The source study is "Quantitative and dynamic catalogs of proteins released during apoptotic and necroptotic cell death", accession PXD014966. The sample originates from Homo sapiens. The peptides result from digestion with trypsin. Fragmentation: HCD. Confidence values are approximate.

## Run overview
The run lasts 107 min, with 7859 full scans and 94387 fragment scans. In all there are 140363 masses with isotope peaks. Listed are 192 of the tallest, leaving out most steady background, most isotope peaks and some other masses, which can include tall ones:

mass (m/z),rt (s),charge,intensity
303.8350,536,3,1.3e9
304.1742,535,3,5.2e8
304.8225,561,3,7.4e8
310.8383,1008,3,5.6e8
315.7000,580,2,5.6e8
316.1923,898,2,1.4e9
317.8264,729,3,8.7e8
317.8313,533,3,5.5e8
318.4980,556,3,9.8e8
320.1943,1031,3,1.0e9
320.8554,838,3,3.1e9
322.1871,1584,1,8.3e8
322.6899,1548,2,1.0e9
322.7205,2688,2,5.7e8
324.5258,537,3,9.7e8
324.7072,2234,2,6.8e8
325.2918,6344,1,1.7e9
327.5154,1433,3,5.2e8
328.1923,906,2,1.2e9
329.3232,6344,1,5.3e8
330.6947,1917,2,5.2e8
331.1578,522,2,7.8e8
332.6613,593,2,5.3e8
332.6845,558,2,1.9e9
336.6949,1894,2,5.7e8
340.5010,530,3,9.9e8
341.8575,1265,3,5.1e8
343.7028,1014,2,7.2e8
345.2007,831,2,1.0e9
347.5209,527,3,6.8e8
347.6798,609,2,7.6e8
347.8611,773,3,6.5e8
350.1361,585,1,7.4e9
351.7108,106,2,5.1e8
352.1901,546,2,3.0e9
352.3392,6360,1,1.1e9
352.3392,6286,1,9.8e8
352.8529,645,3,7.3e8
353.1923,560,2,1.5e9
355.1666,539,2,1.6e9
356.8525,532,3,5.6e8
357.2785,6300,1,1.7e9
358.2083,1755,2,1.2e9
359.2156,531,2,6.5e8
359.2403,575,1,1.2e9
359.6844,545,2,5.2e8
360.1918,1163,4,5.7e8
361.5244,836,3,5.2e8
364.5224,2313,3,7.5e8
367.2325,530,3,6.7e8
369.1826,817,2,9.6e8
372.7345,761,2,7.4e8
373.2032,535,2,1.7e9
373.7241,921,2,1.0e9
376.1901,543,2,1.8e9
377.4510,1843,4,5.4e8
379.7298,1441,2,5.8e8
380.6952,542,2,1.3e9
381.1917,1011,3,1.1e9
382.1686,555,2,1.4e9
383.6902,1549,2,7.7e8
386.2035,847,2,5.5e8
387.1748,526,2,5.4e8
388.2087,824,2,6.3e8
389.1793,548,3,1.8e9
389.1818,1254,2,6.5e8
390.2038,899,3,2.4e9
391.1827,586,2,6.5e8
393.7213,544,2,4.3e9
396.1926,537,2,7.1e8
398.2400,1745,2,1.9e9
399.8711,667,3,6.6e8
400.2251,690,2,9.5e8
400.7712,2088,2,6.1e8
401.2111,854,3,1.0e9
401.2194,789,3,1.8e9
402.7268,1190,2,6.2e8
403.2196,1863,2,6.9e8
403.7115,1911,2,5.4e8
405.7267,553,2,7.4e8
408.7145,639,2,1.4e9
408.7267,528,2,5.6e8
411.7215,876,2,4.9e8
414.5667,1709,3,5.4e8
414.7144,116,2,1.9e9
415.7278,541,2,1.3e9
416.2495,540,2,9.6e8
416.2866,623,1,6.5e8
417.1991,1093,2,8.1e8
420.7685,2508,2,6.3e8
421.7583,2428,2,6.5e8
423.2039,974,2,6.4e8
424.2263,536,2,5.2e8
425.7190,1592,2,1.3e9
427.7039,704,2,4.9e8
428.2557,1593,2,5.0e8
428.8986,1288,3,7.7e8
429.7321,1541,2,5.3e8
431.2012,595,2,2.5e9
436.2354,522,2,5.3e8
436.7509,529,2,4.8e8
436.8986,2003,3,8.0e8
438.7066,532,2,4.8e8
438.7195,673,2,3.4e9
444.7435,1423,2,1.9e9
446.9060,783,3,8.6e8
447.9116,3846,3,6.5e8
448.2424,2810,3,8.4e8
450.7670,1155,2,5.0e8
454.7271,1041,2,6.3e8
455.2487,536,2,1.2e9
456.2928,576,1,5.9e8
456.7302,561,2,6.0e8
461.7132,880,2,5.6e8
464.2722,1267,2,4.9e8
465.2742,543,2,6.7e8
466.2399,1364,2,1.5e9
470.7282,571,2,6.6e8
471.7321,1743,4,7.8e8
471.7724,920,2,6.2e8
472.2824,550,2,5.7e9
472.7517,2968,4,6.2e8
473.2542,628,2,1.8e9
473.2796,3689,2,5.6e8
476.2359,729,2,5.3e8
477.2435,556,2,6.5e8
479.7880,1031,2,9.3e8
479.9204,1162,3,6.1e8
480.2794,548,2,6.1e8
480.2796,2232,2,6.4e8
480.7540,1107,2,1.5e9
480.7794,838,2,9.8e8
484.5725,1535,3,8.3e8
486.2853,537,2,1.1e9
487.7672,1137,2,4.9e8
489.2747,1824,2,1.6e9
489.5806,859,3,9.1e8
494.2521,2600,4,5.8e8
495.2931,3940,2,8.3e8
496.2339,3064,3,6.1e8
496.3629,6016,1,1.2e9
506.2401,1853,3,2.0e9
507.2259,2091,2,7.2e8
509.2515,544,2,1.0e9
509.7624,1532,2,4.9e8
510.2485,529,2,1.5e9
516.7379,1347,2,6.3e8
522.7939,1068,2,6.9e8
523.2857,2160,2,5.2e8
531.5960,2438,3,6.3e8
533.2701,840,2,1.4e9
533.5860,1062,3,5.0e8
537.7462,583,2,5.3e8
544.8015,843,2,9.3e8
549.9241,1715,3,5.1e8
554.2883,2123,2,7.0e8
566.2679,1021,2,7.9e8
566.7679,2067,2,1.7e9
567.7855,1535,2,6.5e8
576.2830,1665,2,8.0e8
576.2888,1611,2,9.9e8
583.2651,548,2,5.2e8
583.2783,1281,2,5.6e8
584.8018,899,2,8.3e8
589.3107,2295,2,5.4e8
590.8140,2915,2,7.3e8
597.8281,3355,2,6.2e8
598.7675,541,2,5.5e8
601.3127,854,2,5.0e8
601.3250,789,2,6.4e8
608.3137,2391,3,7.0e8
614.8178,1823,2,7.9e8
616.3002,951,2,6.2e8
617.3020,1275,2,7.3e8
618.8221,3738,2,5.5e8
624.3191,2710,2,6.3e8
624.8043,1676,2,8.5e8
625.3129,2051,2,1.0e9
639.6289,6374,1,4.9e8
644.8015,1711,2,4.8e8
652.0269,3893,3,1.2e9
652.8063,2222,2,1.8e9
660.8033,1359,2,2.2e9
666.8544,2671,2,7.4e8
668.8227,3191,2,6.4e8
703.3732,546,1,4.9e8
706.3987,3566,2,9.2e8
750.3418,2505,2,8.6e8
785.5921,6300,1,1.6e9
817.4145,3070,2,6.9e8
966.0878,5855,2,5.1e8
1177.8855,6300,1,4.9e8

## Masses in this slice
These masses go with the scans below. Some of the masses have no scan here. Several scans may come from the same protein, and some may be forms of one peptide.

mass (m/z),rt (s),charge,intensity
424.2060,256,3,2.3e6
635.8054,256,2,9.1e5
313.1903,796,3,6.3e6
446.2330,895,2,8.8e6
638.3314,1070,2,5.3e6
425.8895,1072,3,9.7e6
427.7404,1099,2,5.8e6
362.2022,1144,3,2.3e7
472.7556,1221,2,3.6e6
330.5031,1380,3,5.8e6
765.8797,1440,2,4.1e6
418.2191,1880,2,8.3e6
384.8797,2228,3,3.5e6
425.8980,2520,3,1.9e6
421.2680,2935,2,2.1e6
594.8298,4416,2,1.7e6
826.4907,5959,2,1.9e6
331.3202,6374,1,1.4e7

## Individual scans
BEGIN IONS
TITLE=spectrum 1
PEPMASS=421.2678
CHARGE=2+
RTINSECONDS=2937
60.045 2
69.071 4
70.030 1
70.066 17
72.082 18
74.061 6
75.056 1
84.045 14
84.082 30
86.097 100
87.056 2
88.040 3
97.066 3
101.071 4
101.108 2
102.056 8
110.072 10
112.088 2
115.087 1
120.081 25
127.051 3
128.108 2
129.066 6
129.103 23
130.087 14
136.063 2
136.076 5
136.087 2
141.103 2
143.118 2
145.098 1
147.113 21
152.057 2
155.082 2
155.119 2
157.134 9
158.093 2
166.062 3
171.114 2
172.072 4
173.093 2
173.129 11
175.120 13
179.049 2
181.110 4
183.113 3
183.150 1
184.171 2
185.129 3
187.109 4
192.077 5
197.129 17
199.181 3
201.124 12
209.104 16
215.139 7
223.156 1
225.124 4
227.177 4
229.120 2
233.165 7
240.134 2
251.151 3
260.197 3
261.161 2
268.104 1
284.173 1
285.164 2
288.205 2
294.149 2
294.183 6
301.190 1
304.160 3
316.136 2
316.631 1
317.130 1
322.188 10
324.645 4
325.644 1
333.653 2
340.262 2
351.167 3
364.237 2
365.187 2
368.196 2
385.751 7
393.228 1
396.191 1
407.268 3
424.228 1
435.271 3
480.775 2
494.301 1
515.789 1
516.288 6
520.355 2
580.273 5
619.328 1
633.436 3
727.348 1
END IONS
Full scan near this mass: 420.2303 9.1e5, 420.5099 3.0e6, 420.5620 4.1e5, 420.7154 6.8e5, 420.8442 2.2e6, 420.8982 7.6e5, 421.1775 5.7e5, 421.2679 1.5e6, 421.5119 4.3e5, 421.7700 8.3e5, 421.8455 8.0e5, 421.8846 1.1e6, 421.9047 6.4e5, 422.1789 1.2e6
What it could be:
- AHLLLFK, 70%
- AHLILFK, 30%
Mass alone cannot separate the I and L versions.
Source protein: Mitotic checkpoint serine/threonine-protein kinase BUB1 beta (BUB1B, O60566) (or a close relative)
Assignments for the first candidate:
84.082,Imm-K-NH3
86.097,Imm-L/I
101.108,Imm-K
110.072,Imm-H
120.081,Imm-F
129.103,y1-H2O
130.087,y1-NH3
147.113,y1
181.110,a2
209.104,b2
294.183,y2
322.188,b3
340.262,internal LLL
364.237,internal HLL
385.751,y6++
407.268,y3
435.271,b4
520.355,y4
633.436,y5

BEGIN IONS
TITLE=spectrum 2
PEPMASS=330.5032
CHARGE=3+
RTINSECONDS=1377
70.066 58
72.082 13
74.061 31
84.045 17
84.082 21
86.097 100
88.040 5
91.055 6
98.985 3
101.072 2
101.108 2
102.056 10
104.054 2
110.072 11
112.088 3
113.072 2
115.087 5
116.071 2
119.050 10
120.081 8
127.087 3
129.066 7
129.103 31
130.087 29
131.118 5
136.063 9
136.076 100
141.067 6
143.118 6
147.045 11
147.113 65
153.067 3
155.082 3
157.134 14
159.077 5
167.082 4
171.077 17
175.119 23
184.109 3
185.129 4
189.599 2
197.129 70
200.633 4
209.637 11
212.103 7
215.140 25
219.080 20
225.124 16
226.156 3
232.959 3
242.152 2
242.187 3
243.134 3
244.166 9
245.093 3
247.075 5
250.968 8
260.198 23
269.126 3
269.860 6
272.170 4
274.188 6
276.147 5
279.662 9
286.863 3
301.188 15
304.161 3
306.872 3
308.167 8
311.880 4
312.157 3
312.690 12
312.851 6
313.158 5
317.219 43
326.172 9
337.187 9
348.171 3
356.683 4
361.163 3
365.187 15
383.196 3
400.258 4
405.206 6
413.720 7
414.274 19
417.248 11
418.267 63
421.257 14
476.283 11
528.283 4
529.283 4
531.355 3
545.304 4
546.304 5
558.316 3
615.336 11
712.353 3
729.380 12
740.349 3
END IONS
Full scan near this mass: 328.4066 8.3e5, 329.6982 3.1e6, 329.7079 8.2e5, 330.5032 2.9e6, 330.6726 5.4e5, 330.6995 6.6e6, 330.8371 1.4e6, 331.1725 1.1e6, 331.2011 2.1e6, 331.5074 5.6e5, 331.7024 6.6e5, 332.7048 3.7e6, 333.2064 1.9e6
What it could be:
- YPNGHFVR, 99%
Source protein: Exosome complex exonuclease RRP44 (DIS3, Q9Y2L1) (or a close relative)
Assignments:
70.066,Imm-P
72.082,Imm-V
110.072,Imm-H
112.088,Imm-R-NH3
120.081,Imm-F
136.076,Imm-Y
175.119,y1
269.126,internal PNG
274.188,y2
276.147,y7+++
279.662,y4++
356.683,y6-NH3++
405.206,y7-NH3++
413.720,y7++
421.257,y3
558.316,y4
615.336,y5
712.353,y6-NH3
729.380,y6

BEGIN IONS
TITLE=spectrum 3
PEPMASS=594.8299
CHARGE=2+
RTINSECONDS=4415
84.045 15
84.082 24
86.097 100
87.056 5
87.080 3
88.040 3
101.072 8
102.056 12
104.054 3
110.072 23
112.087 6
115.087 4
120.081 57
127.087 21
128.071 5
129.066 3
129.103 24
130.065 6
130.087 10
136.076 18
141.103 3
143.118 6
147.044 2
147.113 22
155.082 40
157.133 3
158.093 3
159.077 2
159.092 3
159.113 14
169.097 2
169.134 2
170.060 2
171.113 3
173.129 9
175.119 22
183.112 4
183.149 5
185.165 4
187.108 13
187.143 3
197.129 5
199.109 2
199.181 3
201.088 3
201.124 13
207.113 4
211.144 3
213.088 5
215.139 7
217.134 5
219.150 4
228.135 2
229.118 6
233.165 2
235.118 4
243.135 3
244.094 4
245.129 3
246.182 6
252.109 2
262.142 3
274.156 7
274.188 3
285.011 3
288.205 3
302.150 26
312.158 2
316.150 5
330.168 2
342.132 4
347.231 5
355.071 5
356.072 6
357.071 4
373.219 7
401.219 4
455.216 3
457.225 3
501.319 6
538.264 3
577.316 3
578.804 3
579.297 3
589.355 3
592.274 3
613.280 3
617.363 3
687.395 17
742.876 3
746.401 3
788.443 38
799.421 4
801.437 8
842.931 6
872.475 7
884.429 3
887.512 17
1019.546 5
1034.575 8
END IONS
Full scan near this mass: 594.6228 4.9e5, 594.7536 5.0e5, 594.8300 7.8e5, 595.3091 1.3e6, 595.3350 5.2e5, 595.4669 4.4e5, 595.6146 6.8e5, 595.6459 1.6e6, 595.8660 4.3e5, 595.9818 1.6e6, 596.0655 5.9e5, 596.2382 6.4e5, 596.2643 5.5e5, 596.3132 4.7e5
What it could be:
- GPFVTWQVVR, 99%
Source protein: General transcription factor 3C polypeptide 1 (GTF3C1, Q12789)
Assignments:
84.045,Imm-Q-NH3
101.072,Imm-Q
112.087,Imm-R-NH3
120.081,Imm-F
127.087,a2
155.082,b2
158.093,y1-NH3
159.092,Imm-W
175.119,y1
274.156,a3
274.188,y2
302.150,b3
401.219,b4
501.319,y4
687.395,y5
788.443,y6
887.512,y7
1034.575,y8
Likely co-fragmented peptide: VSLDVNHFAPDELTVK, 3+, precursor 595.31. Ions: y1 147.113, b2 187.108, y2 246.182, y3 347.231, y5 589.355, y7 801.437, y8 872.475, y9 1019.546

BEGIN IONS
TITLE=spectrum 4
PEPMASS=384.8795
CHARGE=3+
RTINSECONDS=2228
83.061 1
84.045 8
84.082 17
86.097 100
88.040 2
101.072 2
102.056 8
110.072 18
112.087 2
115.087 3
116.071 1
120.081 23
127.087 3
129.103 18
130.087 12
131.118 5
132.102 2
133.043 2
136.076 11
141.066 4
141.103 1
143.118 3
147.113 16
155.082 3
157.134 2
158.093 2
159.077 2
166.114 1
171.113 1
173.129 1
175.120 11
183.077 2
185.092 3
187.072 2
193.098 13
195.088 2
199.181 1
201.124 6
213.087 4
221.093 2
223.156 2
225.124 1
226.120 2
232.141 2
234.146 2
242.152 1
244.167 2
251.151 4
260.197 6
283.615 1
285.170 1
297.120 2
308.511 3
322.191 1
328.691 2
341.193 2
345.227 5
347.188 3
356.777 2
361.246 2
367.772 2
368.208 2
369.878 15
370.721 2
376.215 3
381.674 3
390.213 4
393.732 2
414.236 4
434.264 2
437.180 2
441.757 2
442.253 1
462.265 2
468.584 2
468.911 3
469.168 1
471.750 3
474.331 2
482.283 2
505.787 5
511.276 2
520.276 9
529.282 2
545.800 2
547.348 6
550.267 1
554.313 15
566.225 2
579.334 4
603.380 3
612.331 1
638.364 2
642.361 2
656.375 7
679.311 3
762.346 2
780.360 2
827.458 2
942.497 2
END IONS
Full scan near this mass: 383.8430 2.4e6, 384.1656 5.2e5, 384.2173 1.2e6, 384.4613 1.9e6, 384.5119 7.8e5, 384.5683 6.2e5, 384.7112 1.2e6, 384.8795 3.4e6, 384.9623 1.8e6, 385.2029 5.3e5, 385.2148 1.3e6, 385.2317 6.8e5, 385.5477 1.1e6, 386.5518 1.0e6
What it could be:
- IPDSHEITLK, 99%
Source protein: WD repeat-containing protein 70 (WDR70, Q9NW82)
Assignments:
84.045,Imm-E-H2O
84.082,Imm-K-NH3
86.097,Imm-L/I
88.040,Imm-D
102.056,Imm-E
110.072,Imm-H
129.103,y1-H2O
130.087,y1-NH3
147.113,y1
260.197,y2
347.188,y9+++
361.246,y3
370.721,y6++
414.236,y7++
437.180,internal PDSH
469.168,internal DSHE
471.750,y8++
474.331,y4
511.276,y9-H2O++
520.276,y9++
550.267,b5
566.225,internal PDSHE
603.380,y5
679.311,b6
827.458,y7
942.497,y8

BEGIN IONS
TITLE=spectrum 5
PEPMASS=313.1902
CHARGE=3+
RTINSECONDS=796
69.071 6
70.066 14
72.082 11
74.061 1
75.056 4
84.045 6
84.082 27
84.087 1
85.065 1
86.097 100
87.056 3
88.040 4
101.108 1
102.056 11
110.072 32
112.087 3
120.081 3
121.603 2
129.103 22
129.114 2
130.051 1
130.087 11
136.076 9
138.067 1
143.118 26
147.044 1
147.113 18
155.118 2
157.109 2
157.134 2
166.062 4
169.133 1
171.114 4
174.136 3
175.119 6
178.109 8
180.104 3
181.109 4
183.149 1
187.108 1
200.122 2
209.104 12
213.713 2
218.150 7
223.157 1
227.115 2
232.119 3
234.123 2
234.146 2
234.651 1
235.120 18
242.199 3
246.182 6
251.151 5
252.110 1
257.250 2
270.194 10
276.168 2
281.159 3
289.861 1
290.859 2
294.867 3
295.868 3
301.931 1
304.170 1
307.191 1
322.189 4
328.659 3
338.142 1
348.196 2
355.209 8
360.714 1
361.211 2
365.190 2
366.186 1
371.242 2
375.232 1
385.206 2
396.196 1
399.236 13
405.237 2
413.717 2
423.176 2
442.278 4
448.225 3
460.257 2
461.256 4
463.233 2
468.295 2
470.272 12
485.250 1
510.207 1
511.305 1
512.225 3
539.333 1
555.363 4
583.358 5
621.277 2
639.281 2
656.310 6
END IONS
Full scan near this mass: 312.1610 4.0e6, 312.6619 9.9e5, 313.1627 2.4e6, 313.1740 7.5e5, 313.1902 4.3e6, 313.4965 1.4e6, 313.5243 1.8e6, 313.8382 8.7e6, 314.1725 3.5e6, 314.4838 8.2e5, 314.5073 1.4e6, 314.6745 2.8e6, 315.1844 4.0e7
What it could be:
- RIEALHAK, 99%
Source protein: Charged multivesicular body protein 7 (CHMP7, Q8WUX9)
Assignments:
74.061,y1++
84.045,Imm-E-H2O
84.082,Imm-K-NH3
86.097,Imm-L/I
101.108,Imm-K
102.056,Imm-E
110.072,Imm-H
112.087,Imm-R-NH3
129.103,y1-H2O
129.114,a1
130.087,y1-NH3
147.113,y1
178.109,y3++
181.109,internal HA-CO
200.122,b3++
209.104,internal HA
218.150,y2
223.157,internal LH-CO
234.651,y4++
242.199,a2
251.151,internal LH
270.194,b2
307.191,parent-H2O+++
322.189,internal ALH
355.209,y3
360.714,b6++
371.242,a3
399.236,b3
442.278,a4
468.295,y4
470.272,b4
539.333,y5
555.363,a5
583.358,b5

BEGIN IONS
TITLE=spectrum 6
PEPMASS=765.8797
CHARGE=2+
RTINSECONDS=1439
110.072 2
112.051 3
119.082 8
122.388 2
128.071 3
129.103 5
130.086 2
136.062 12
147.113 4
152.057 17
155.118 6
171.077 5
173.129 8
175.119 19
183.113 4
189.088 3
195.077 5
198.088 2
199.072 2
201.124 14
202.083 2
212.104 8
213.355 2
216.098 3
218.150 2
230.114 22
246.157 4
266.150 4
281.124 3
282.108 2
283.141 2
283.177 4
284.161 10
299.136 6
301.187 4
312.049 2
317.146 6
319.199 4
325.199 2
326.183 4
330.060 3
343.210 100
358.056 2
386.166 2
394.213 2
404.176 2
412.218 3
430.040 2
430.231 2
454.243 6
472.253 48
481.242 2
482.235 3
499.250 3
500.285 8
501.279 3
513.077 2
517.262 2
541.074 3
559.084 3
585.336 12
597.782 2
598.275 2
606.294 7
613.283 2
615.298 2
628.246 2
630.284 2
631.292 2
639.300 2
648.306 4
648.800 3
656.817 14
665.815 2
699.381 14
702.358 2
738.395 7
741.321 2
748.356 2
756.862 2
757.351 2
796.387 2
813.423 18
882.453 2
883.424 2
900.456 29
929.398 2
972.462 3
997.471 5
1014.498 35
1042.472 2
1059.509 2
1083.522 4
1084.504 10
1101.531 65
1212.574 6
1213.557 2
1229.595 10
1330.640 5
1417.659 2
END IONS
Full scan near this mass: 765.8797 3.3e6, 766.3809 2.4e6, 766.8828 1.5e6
What it could be:
- LSTQSNSNNIEPAR, 99%
Source protein: E3 ubiquitin-protein ligase TRIP12 (TRIP12, Q14669)
Assignments:
171.077,internal ST-H2O
173.129,a2
175.119,y1
183.113,b2-H2O
189.088,internal ST
198.088,internal QS-H2O
201.124,b2
202.083,internal SN
212.104,internal TQ-H2O
216.098,internal QS
230.114,internal TQ
246.157,y2
284.161,b3-H2O
299.136,internal STQ-H2O
317.146,internal STQ
325.199,y3-H2O
326.183,y3-NH3
343.210,y3
404.176,internal STQS
412.218,b4-H2O
430.231,b4
454.243,y4-H2O
472.253,y4
499.250,b5-H2O
517.262,b5
585.336,y5
606.294,y11-H2O++
615.298,y11++
656.817,y12-H2O++
699.381,y6
813.423,y7
882.453,y8-H2O
883.424,y8-NH3
900.456,y8
929.398,b9-NH3
997.471,y9-NH3
1014.498,y9
1059.509,b10
1083.522,y10-H2O
1084.504,y10-NH3
1101.531,y10
1212.574,y11-NH3
1229.595,y11
1330.640,y12
1417.659,y13

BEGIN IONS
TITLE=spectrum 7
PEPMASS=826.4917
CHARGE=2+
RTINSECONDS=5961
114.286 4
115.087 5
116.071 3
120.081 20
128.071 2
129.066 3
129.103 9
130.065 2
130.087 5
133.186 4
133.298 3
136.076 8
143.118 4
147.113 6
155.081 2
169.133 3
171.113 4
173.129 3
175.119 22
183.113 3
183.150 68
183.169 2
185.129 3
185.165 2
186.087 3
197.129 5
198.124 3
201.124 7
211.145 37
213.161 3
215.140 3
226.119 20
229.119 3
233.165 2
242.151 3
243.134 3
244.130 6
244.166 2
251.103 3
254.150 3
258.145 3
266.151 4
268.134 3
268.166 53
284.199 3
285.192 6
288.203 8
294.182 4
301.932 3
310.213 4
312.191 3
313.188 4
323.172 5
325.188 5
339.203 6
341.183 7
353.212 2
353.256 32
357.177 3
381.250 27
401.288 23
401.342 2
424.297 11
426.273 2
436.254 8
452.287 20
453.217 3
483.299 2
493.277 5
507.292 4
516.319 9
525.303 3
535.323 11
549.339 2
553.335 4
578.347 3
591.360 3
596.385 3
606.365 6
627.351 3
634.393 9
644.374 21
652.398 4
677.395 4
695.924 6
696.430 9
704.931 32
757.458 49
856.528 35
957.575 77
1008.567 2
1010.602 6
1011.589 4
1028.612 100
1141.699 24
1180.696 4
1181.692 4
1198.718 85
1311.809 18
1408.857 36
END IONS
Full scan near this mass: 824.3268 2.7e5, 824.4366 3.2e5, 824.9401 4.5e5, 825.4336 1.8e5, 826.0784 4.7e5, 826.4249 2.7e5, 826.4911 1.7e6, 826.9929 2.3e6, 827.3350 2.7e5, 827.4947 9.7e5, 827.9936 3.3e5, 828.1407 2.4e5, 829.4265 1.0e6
What it could be:
- GSVPLGLATVLQDLLR, 99%
Source protein: Charged multivesicular body protein 7 (CHMP7, Q8WUX9)
Assignments:
143.118,internal LG-CO
169.133,internal VP-CO
171.113,internal LG
173.129,internal TV-CO
175.119,y1
183.113,internal TV-H2O
183.150,internal PL-CO
185.129,internal LA
185.165,internal VL-CO
197.129,internal VP
201.124,internal TV
211.145,internal PL
213.161,internal VL
226.119,b3-H2O
229.119,internal DL
242.151,internal LQ
244.130,b3
268.166,internal PLG
284.199,internal LGL
288.203,y2
310.213,internal VPL
313.188,a4
323.172,b4-H2O
341.183,b4
357.177,internal LQD
381.250,internal PLGL
401.288,y3
436.254,b5-H2O
452.287,internal PLGLA
493.277,b6-H2O
516.319,y4
553.335,internal PLGLAT
606.365,b7-H2O
627.351,y5-NH3
644.374,y5
677.395,b8-H2O
695.924,y13-H2O++
696.430,y13-H2O++ isotope
704.931,y13++
757.458,y6
856.528,y7
957.575,y8
1010.602,y9-H2O
1011.589,y9-NH3
1028.612,y9
1141.699,y10
1181.692,y11-NH3
1198.718,y11
1311.809,y12
1408.857,y13

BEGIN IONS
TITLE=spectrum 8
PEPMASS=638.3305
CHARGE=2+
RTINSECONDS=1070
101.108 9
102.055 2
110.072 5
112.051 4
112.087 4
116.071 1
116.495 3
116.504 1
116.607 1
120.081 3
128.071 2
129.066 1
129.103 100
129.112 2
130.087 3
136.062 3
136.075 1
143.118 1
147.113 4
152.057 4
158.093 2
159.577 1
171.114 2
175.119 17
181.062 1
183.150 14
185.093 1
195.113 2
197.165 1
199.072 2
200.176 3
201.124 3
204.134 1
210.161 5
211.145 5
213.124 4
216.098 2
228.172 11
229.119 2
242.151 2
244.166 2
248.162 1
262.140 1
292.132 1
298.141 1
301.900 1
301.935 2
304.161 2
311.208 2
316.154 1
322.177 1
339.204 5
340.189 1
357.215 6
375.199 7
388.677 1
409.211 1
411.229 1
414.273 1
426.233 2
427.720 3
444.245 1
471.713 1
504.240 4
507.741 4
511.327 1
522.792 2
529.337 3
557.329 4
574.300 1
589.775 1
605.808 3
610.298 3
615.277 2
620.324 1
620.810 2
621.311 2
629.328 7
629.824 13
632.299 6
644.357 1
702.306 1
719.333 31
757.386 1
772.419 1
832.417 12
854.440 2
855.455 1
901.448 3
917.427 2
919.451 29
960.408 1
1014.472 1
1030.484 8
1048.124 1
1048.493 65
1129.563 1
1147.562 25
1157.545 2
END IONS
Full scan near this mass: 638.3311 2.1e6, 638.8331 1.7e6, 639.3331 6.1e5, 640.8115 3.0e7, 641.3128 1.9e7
What it could be:
- KVESLSQEAER, 99%
Source protein: Charged multivesicular body protein 7 (CHMP7, Q8WUX9)
Assignments:
101.108,a1
102.055,Imm-E
112.087,Imm-R-NH3
158.093,y1-NH3
175.119,y1
200.176,a2
201.124,internal SL
210.161,b2-H2O
211.145,b2-NH3
216.098,internal SQ
228.172,b2
229.119,internal VE
304.161,y2
339.204,b3-H2O
340.189,b3-NH3
357.215,b3
375.199,y3
426.233,b4-H2O
444.245,b4
504.240,y4
529.337,a5
557.329,b5
615.277,y5-NH3
629.328,parent-H2O++
629.824,parent-NH3++
632.299,y5
644.357,b6
702.306,y6-NH3
719.333,y6
772.419,b7
832.417,y7
919.451,y8
1030.484,y9-H2O
1048.493,y9
1147.562,y10

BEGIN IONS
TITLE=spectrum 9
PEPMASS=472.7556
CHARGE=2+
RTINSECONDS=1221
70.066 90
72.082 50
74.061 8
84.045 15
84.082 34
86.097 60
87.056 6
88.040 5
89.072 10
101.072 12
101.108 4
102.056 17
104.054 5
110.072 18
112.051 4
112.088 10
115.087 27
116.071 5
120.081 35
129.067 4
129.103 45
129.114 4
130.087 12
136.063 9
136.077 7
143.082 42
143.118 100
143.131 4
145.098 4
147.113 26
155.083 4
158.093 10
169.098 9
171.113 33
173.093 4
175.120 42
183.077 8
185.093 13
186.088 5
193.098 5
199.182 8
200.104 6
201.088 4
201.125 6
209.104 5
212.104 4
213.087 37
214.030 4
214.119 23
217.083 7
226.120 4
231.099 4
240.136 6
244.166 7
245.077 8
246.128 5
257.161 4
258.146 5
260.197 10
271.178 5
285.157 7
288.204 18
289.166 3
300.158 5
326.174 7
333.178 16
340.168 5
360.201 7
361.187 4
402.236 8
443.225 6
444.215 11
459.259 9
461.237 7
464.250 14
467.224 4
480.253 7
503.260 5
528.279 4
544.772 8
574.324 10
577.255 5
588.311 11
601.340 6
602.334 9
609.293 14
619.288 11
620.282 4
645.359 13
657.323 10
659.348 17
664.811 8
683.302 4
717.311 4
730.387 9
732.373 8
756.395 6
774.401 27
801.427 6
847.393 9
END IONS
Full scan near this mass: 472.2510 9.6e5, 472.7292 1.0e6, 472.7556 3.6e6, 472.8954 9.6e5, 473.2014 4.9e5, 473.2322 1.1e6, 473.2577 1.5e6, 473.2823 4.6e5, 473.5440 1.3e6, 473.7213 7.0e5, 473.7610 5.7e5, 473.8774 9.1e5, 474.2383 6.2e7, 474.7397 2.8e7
What it could be:
- AVEALQGEK, 99%
Source protein: Mitotic checkpoint serine/threonine-protein kinase BUB1 beta (BUB1B, O60566)
Assignments:
72.082,Imm-V
84.045,Imm-E-H2O
84.082,Imm-K-NH3
86.097,Imm-L/I
101.072,Imm-Q
101.108,Imm-K
102.056,Imm-E
129.103,y1-H2O
130.087,y1-NH3
143.118,a2
147.113,y1
171.113,b2
258.146,y2-H2O
300.158,b3
333.178,y3
443.225,y4-H2O
444.215,y4-NH3
461.237,y4
574.324,y5
645.359,y6
756.395,y7-H2O
774.401,y7

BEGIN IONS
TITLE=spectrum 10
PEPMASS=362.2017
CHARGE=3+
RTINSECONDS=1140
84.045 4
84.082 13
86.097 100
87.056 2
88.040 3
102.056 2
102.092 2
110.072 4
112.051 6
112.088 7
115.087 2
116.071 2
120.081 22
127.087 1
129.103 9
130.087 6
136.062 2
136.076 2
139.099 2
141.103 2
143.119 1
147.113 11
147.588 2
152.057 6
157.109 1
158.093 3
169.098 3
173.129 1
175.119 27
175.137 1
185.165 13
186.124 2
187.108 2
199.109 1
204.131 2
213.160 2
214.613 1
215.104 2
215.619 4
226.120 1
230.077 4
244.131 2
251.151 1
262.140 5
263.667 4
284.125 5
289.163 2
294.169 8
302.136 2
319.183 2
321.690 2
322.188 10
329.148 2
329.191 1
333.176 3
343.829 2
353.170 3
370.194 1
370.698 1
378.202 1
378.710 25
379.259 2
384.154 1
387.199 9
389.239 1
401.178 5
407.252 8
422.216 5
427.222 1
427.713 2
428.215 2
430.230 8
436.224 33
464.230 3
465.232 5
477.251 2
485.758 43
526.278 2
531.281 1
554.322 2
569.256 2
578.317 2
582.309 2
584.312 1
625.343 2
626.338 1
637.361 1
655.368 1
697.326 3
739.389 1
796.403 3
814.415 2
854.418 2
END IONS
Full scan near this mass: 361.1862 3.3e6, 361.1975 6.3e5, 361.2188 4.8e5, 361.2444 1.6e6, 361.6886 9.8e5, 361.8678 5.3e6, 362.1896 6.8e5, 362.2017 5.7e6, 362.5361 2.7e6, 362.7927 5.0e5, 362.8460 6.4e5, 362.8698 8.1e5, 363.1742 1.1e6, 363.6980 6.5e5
What it could be:
- RHLFTPADK, 99%
Source protein: Exosome complex exonuclease RRP44 (DIS3, Q9Y2L1)
Assignments:
84.082,Imm-K-NH3
86.097,Imm-L/I
88.040,Imm-D
110.072,Imm-H
112.088,Imm-R-NH3
120.081,Imm-F
129.103,y1-H2O
130.087,y1-NH3
147.113,y1
147.588,b2++
204.131,b3++
215.619,y4++
244.131,y2-H2O
262.140,y2
284.125,internal PAD
294.169,b2
319.183,b5-H2O++
333.176,y3
379.259,a3
389.239,b3-H2O
407.252,b3
430.230,y4
531.281,y5
554.322,b4
637.361,b5-H2O
655.368,b5

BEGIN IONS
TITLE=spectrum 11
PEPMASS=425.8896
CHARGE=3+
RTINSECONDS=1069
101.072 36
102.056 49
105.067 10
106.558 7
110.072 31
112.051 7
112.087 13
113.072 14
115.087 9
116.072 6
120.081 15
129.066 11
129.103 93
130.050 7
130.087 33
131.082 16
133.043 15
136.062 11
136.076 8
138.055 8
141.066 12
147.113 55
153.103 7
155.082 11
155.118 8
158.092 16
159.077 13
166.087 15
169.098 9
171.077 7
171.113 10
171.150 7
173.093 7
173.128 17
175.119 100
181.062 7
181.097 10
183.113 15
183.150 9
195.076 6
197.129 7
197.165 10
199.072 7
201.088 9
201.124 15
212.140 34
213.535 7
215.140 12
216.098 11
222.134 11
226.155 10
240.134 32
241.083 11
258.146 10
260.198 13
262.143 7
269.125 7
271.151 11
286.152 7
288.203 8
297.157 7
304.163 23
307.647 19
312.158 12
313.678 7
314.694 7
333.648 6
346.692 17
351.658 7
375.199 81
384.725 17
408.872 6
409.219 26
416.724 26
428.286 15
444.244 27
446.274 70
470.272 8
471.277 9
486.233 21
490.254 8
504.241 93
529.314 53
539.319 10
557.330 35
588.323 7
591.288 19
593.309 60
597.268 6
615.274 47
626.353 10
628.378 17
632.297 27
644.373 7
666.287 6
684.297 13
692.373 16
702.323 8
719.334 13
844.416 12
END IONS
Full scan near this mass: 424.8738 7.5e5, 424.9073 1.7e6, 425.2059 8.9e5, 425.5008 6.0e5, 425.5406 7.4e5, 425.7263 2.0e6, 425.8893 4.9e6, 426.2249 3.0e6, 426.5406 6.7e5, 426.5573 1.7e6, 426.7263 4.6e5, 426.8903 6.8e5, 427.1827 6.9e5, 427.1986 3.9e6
Same neutral mass as scan 8, in a different charge state and at about the same time. Shared peaks include that scan's b4, b5, y1, y2, y3, y4, y5 and y6.
What it could be:
- KVESLSQEAER, 98%
Source protein: Charged multivesicular body protein 7 (CHMP7, Q8WUX9)
Assignments:
101.072,Imm-Q
102.056,Imm-E
112.087,Imm-R-NH3
158.092,y1-NH3
175.119,y1
286.152,y2-H2O
304.163,y2
307.647,y5-H2O++
313.678,b6-H2O++
351.658,y6-NH3++
375.199,y3
444.244,b4
486.233,y4-H2O
504.241,y4
539.319,b5-H2O
557.330,b5
615.274,y5-NH3
626.353,b6-H2O
632.297,y5
719.334,y6

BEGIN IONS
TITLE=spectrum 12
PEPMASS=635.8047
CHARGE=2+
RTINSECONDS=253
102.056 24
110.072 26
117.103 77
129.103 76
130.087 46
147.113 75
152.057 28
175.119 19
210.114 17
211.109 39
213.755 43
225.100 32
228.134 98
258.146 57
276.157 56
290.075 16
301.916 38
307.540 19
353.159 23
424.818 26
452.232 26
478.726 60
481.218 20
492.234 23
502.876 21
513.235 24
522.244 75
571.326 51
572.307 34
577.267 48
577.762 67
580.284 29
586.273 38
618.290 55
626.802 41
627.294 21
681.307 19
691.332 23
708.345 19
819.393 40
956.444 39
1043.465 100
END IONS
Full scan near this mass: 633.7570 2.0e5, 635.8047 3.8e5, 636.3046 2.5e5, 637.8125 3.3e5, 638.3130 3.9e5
What it could be:
- VQSHQQASEEK, 99%
Source protein: Mitotic checkpoint serine/threonine-protein kinase BUB1 beta (BUB1B, O60566)
Assignments:
102.056,Imm-E
110.072,Imm-H
129.103,y1-H2O
130.087,y1-NH3
147.113,y1
211.109,b2-NH3
225.100,internal SH
228.134,b2
258.146,y2-H2O
276.157,y2
353.159,internal QSH
452.232,b4
478.726,y8++
481.218,internal QSHQ
492.234,y4
513.235,y9-H2O++
522.244,y9++
577.267,y10-H2O++
577.762,y10-NH3++
580.284,b5
586.273,y10++
626.802,parent-H2O++
627.294,parent-NH3++
691.332,y6
708.345,b6
819.393,y7
956.444,y8
1043.465,y9

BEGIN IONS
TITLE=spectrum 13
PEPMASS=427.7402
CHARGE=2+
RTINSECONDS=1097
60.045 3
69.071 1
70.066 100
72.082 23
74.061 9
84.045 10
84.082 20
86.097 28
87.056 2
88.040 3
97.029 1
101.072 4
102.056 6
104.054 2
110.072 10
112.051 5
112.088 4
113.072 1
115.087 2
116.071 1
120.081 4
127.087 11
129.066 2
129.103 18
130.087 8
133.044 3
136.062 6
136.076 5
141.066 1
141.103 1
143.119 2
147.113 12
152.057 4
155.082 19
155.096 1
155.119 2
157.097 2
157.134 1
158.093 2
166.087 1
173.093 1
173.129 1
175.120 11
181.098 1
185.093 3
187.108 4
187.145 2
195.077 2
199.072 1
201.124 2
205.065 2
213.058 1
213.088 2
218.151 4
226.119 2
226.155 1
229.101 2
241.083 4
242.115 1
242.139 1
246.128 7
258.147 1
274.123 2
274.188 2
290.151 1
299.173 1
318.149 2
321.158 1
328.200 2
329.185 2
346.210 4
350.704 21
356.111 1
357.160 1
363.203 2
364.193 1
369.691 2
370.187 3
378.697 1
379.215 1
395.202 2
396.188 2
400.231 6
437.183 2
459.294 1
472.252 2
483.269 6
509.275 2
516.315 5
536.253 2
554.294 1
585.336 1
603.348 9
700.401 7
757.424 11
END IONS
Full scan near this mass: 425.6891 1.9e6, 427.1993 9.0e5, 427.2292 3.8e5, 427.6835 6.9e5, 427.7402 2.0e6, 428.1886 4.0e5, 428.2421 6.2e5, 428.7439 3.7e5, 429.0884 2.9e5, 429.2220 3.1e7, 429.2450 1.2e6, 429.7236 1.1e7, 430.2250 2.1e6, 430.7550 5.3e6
What it could be:
- PGPSGLQAK, 99%
Source protein: E3 ubiquitin-protein ligase TRIP12 (TRIP12, Q14669)
Assignments:
60.045,Imm-S
70.066,Imm-P
84.045,Imm-Q-NH3
84.082,Imm-K-NH3
86.097,Imm-L/I
101.072,Imm-Q
127.087,a2
129.103,y1-H2O
130.087,y1-NH3
147.113,y1
155.082,b2
157.097,internal PS-CO
185.093,internal PS
201.124,y2-NH3
218.151,y2
242.115,internal GPS
258.147,internal SGL
299.173,internal GLQ
321.158,b4-H2O
328.200,y3-H2O
329.185,y3-NH3
346.210,y3
350.704,y7++
379.215,y8++
396.188,b5
459.294,y4
509.275,b6
516.315,y5
554.294,internal PSGLQA
585.336,y6-H2O
603.348,y6
700.401,y7
757.424,y8

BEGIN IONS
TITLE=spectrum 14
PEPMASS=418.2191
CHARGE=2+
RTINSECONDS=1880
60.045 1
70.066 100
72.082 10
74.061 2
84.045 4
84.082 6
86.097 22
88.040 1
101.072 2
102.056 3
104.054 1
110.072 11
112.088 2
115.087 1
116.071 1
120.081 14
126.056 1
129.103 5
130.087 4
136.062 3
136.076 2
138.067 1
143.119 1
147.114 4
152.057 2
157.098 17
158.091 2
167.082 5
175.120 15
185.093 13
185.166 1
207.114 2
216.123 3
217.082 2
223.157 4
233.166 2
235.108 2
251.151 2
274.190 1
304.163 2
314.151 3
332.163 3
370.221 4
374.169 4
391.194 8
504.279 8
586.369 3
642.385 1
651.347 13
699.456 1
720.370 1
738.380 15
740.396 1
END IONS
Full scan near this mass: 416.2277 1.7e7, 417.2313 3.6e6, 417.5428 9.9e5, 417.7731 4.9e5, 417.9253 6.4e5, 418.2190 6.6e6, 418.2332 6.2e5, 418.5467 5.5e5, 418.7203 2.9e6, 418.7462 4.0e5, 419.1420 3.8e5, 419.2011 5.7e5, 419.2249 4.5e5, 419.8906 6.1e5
What it could be:
- PSFISER, 99%
Source protein: General transcription factor 3C polypeptide 1 (GTF3C1, Q12789)
Assignments:
60.045,Imm-S
70.066,Imm-P
84.045,Imm-E-H2O
86.097,Imm-L/I
102.056,Imm-E
112.088,Imm-R-NH3
120.081,Imm-F
157.098,a2
158.091,y1-NH3
167.082,b2-H2O
175.120,y1
185.093,b2
207.114,internal SF-CO
217.082,internal SE
235.108,internal SF
304.163,y2
314.151,b3-H2O
332.163,b3
374.169,y3-NH3
391.194,y3
504.279,y4
651.347,y5
720.370,y6-H2O
738.380,y6

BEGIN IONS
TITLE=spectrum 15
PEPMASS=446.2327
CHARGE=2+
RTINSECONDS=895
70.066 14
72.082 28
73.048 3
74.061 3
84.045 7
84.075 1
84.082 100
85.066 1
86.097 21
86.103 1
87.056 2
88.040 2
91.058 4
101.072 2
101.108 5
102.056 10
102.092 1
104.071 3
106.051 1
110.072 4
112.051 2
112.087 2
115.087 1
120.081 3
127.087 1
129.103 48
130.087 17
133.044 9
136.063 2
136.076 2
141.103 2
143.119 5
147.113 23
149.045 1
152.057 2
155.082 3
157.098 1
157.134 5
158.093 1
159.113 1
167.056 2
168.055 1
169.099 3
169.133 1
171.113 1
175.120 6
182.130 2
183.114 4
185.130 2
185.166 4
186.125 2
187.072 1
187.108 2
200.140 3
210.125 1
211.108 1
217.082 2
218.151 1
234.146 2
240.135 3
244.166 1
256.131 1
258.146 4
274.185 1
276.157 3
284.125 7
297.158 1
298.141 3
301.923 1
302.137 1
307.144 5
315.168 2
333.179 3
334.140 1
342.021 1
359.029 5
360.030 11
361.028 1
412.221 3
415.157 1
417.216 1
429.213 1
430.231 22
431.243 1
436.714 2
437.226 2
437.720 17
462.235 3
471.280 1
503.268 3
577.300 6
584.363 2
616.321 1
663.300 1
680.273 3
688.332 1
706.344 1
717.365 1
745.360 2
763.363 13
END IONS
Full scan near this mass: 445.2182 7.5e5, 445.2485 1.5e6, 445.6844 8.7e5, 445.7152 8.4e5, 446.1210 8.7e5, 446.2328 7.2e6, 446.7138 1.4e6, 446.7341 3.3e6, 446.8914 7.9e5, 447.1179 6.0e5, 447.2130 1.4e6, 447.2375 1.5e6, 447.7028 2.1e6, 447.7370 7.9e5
What it could be:
- KGEFPGEK, 99%
Source protein: General transcription factor 3C polypeptide 1 (GTF3C1, Q12789)
Assignments:
70.066,Imm-P
84.045,Imm-E-H2O
84.082,Imm-K-NH3
101.108,a1
102.056,Imm-E
120.081,Imm-F
129.103,y1-H2O
130.087,y1-NH3
147.113,y1
169.099,b2-NH3
186.125,b2
258.146,y2-H2O
276.157,y2
284.125,internal PGE
297.158,b3-H2O
298.141,b3-NH3
315.168,b3
333.179,y3
334.140,internal GEF
412.221,y4-H2O
430.231,y4
437.226,parent-H2O++
437.720,parent-NH3++
462.235,b4
577.300,y5
616.321,b6
688.332,y6-H2O
706.344,y6
717.365,a7
745.360,b7
763.363,y7

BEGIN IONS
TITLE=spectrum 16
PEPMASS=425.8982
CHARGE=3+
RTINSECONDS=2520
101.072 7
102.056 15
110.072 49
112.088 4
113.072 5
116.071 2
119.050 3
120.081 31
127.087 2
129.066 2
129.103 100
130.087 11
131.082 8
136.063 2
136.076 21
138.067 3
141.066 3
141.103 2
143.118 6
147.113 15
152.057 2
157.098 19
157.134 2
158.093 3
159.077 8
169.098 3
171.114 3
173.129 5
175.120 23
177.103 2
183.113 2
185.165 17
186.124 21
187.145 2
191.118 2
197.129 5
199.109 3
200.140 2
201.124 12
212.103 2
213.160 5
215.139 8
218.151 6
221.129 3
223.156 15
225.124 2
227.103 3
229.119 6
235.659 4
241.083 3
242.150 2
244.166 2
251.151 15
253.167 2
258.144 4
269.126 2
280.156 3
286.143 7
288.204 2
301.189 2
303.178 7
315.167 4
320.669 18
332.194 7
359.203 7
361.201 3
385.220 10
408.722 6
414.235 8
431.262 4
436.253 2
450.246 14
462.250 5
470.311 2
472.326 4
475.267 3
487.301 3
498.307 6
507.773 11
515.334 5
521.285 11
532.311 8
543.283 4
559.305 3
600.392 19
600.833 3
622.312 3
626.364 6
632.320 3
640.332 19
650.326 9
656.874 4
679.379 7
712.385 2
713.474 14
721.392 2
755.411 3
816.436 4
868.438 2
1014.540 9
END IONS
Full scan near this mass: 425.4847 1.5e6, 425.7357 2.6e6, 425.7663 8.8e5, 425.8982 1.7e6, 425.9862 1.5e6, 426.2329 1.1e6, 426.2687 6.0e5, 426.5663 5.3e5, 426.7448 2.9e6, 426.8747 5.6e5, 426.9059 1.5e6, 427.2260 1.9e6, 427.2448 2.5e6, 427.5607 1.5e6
What it could be:
- LRDLQEAFQR, 99%
Source protein: Charged multivesicular body protein 7 (CHMP7, Q8WUX9)
Assignments:
101.072,Imm-Q
102.056,Imm-E
112.088,Imm-R-NH3
120.081,Imm-F
127.087,b2-NH3++
158.093,y1-NH3
175.120,y1
253.167,b2-NH3
303.178,y2
385.220,b3
450.246,y3
470.311,a4
498.307,b4
521.285,y4
626.364,b5
632.320,y5-H2O
650.326,y5
755.411,b6

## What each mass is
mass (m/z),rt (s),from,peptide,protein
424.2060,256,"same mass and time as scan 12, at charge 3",VQSHQQASEEK,BUB1B
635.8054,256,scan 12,VQSHQQASEEK,BUB1B
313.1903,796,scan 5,RIEALHAK,CHMP7
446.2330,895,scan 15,KGEFPGEK,GTF3C1
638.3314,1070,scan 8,KVESLSQEAER,CHMP7
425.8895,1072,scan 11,KVESLSQEAER,CHMP7
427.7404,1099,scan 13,PGPSGLQAK,TRIP12
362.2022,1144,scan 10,RHLFTPADK,DIS3
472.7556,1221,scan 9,AVEALQGEK,BUB1B
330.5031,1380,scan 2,YPNGHFVR,DIS3 (or a close relative)
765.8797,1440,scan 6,LSTQSNSNNIEPAR,TRIP12
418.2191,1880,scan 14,PSFISER,GTF3C1
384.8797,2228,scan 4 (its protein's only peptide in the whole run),IPDSHEITLK,WDR70 (rests on one peptide)
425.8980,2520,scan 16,LRDLQEAFQR,CHMP7
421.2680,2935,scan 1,AHLLLFK (I or L uncertain),BUB1B (or a close relative)
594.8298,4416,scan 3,GPFVTWQVVR,GTF3C1
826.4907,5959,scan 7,GSVPLGLATVLQDLLR,CHMP7
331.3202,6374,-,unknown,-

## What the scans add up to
- Scans 1, 9 and 12: 3 peptides of Mitotic checkpoint serine/threonine-protein kinase BUB1 beta (BUB1B, O60566). These scans cover residues 105-113, 382-392 and 960-966 of its 1050 residues. 1 of the peptides could also come from a close relative.
- Scans 2 and 10: 2 peptides of Exosome complex exonuclease RRP44 (DIS3, Q9Y2L1). These scans cover residues 370-378 and 411-418 of its 958 residues. 1 of the peptides could also come from a close relative.
- Scans 3, 14 and 15: 3 peptides of General transcription factor 3C polypeptide 1 (GTF3C1, Q12789). These scans cover residues 823-829, 1233-1240 and 1289-1298 of its 2109 residues.
- Scans 5, 7, 8, 11 and 16: 4 peptides of Charged multivesicular body protein 7 (CHMP7, Q8WUX9). These scans cover residues 74-83, 85-100, 254-264 and 294-301 of its 453 residues.
- Scans 6 and 13: 2 peptides of E3 ubiquitin-protein ligase TRIP12 (TRIP12, Q14669). These scans cover residues 290-298 and 1053-1066 of its 1992 residues.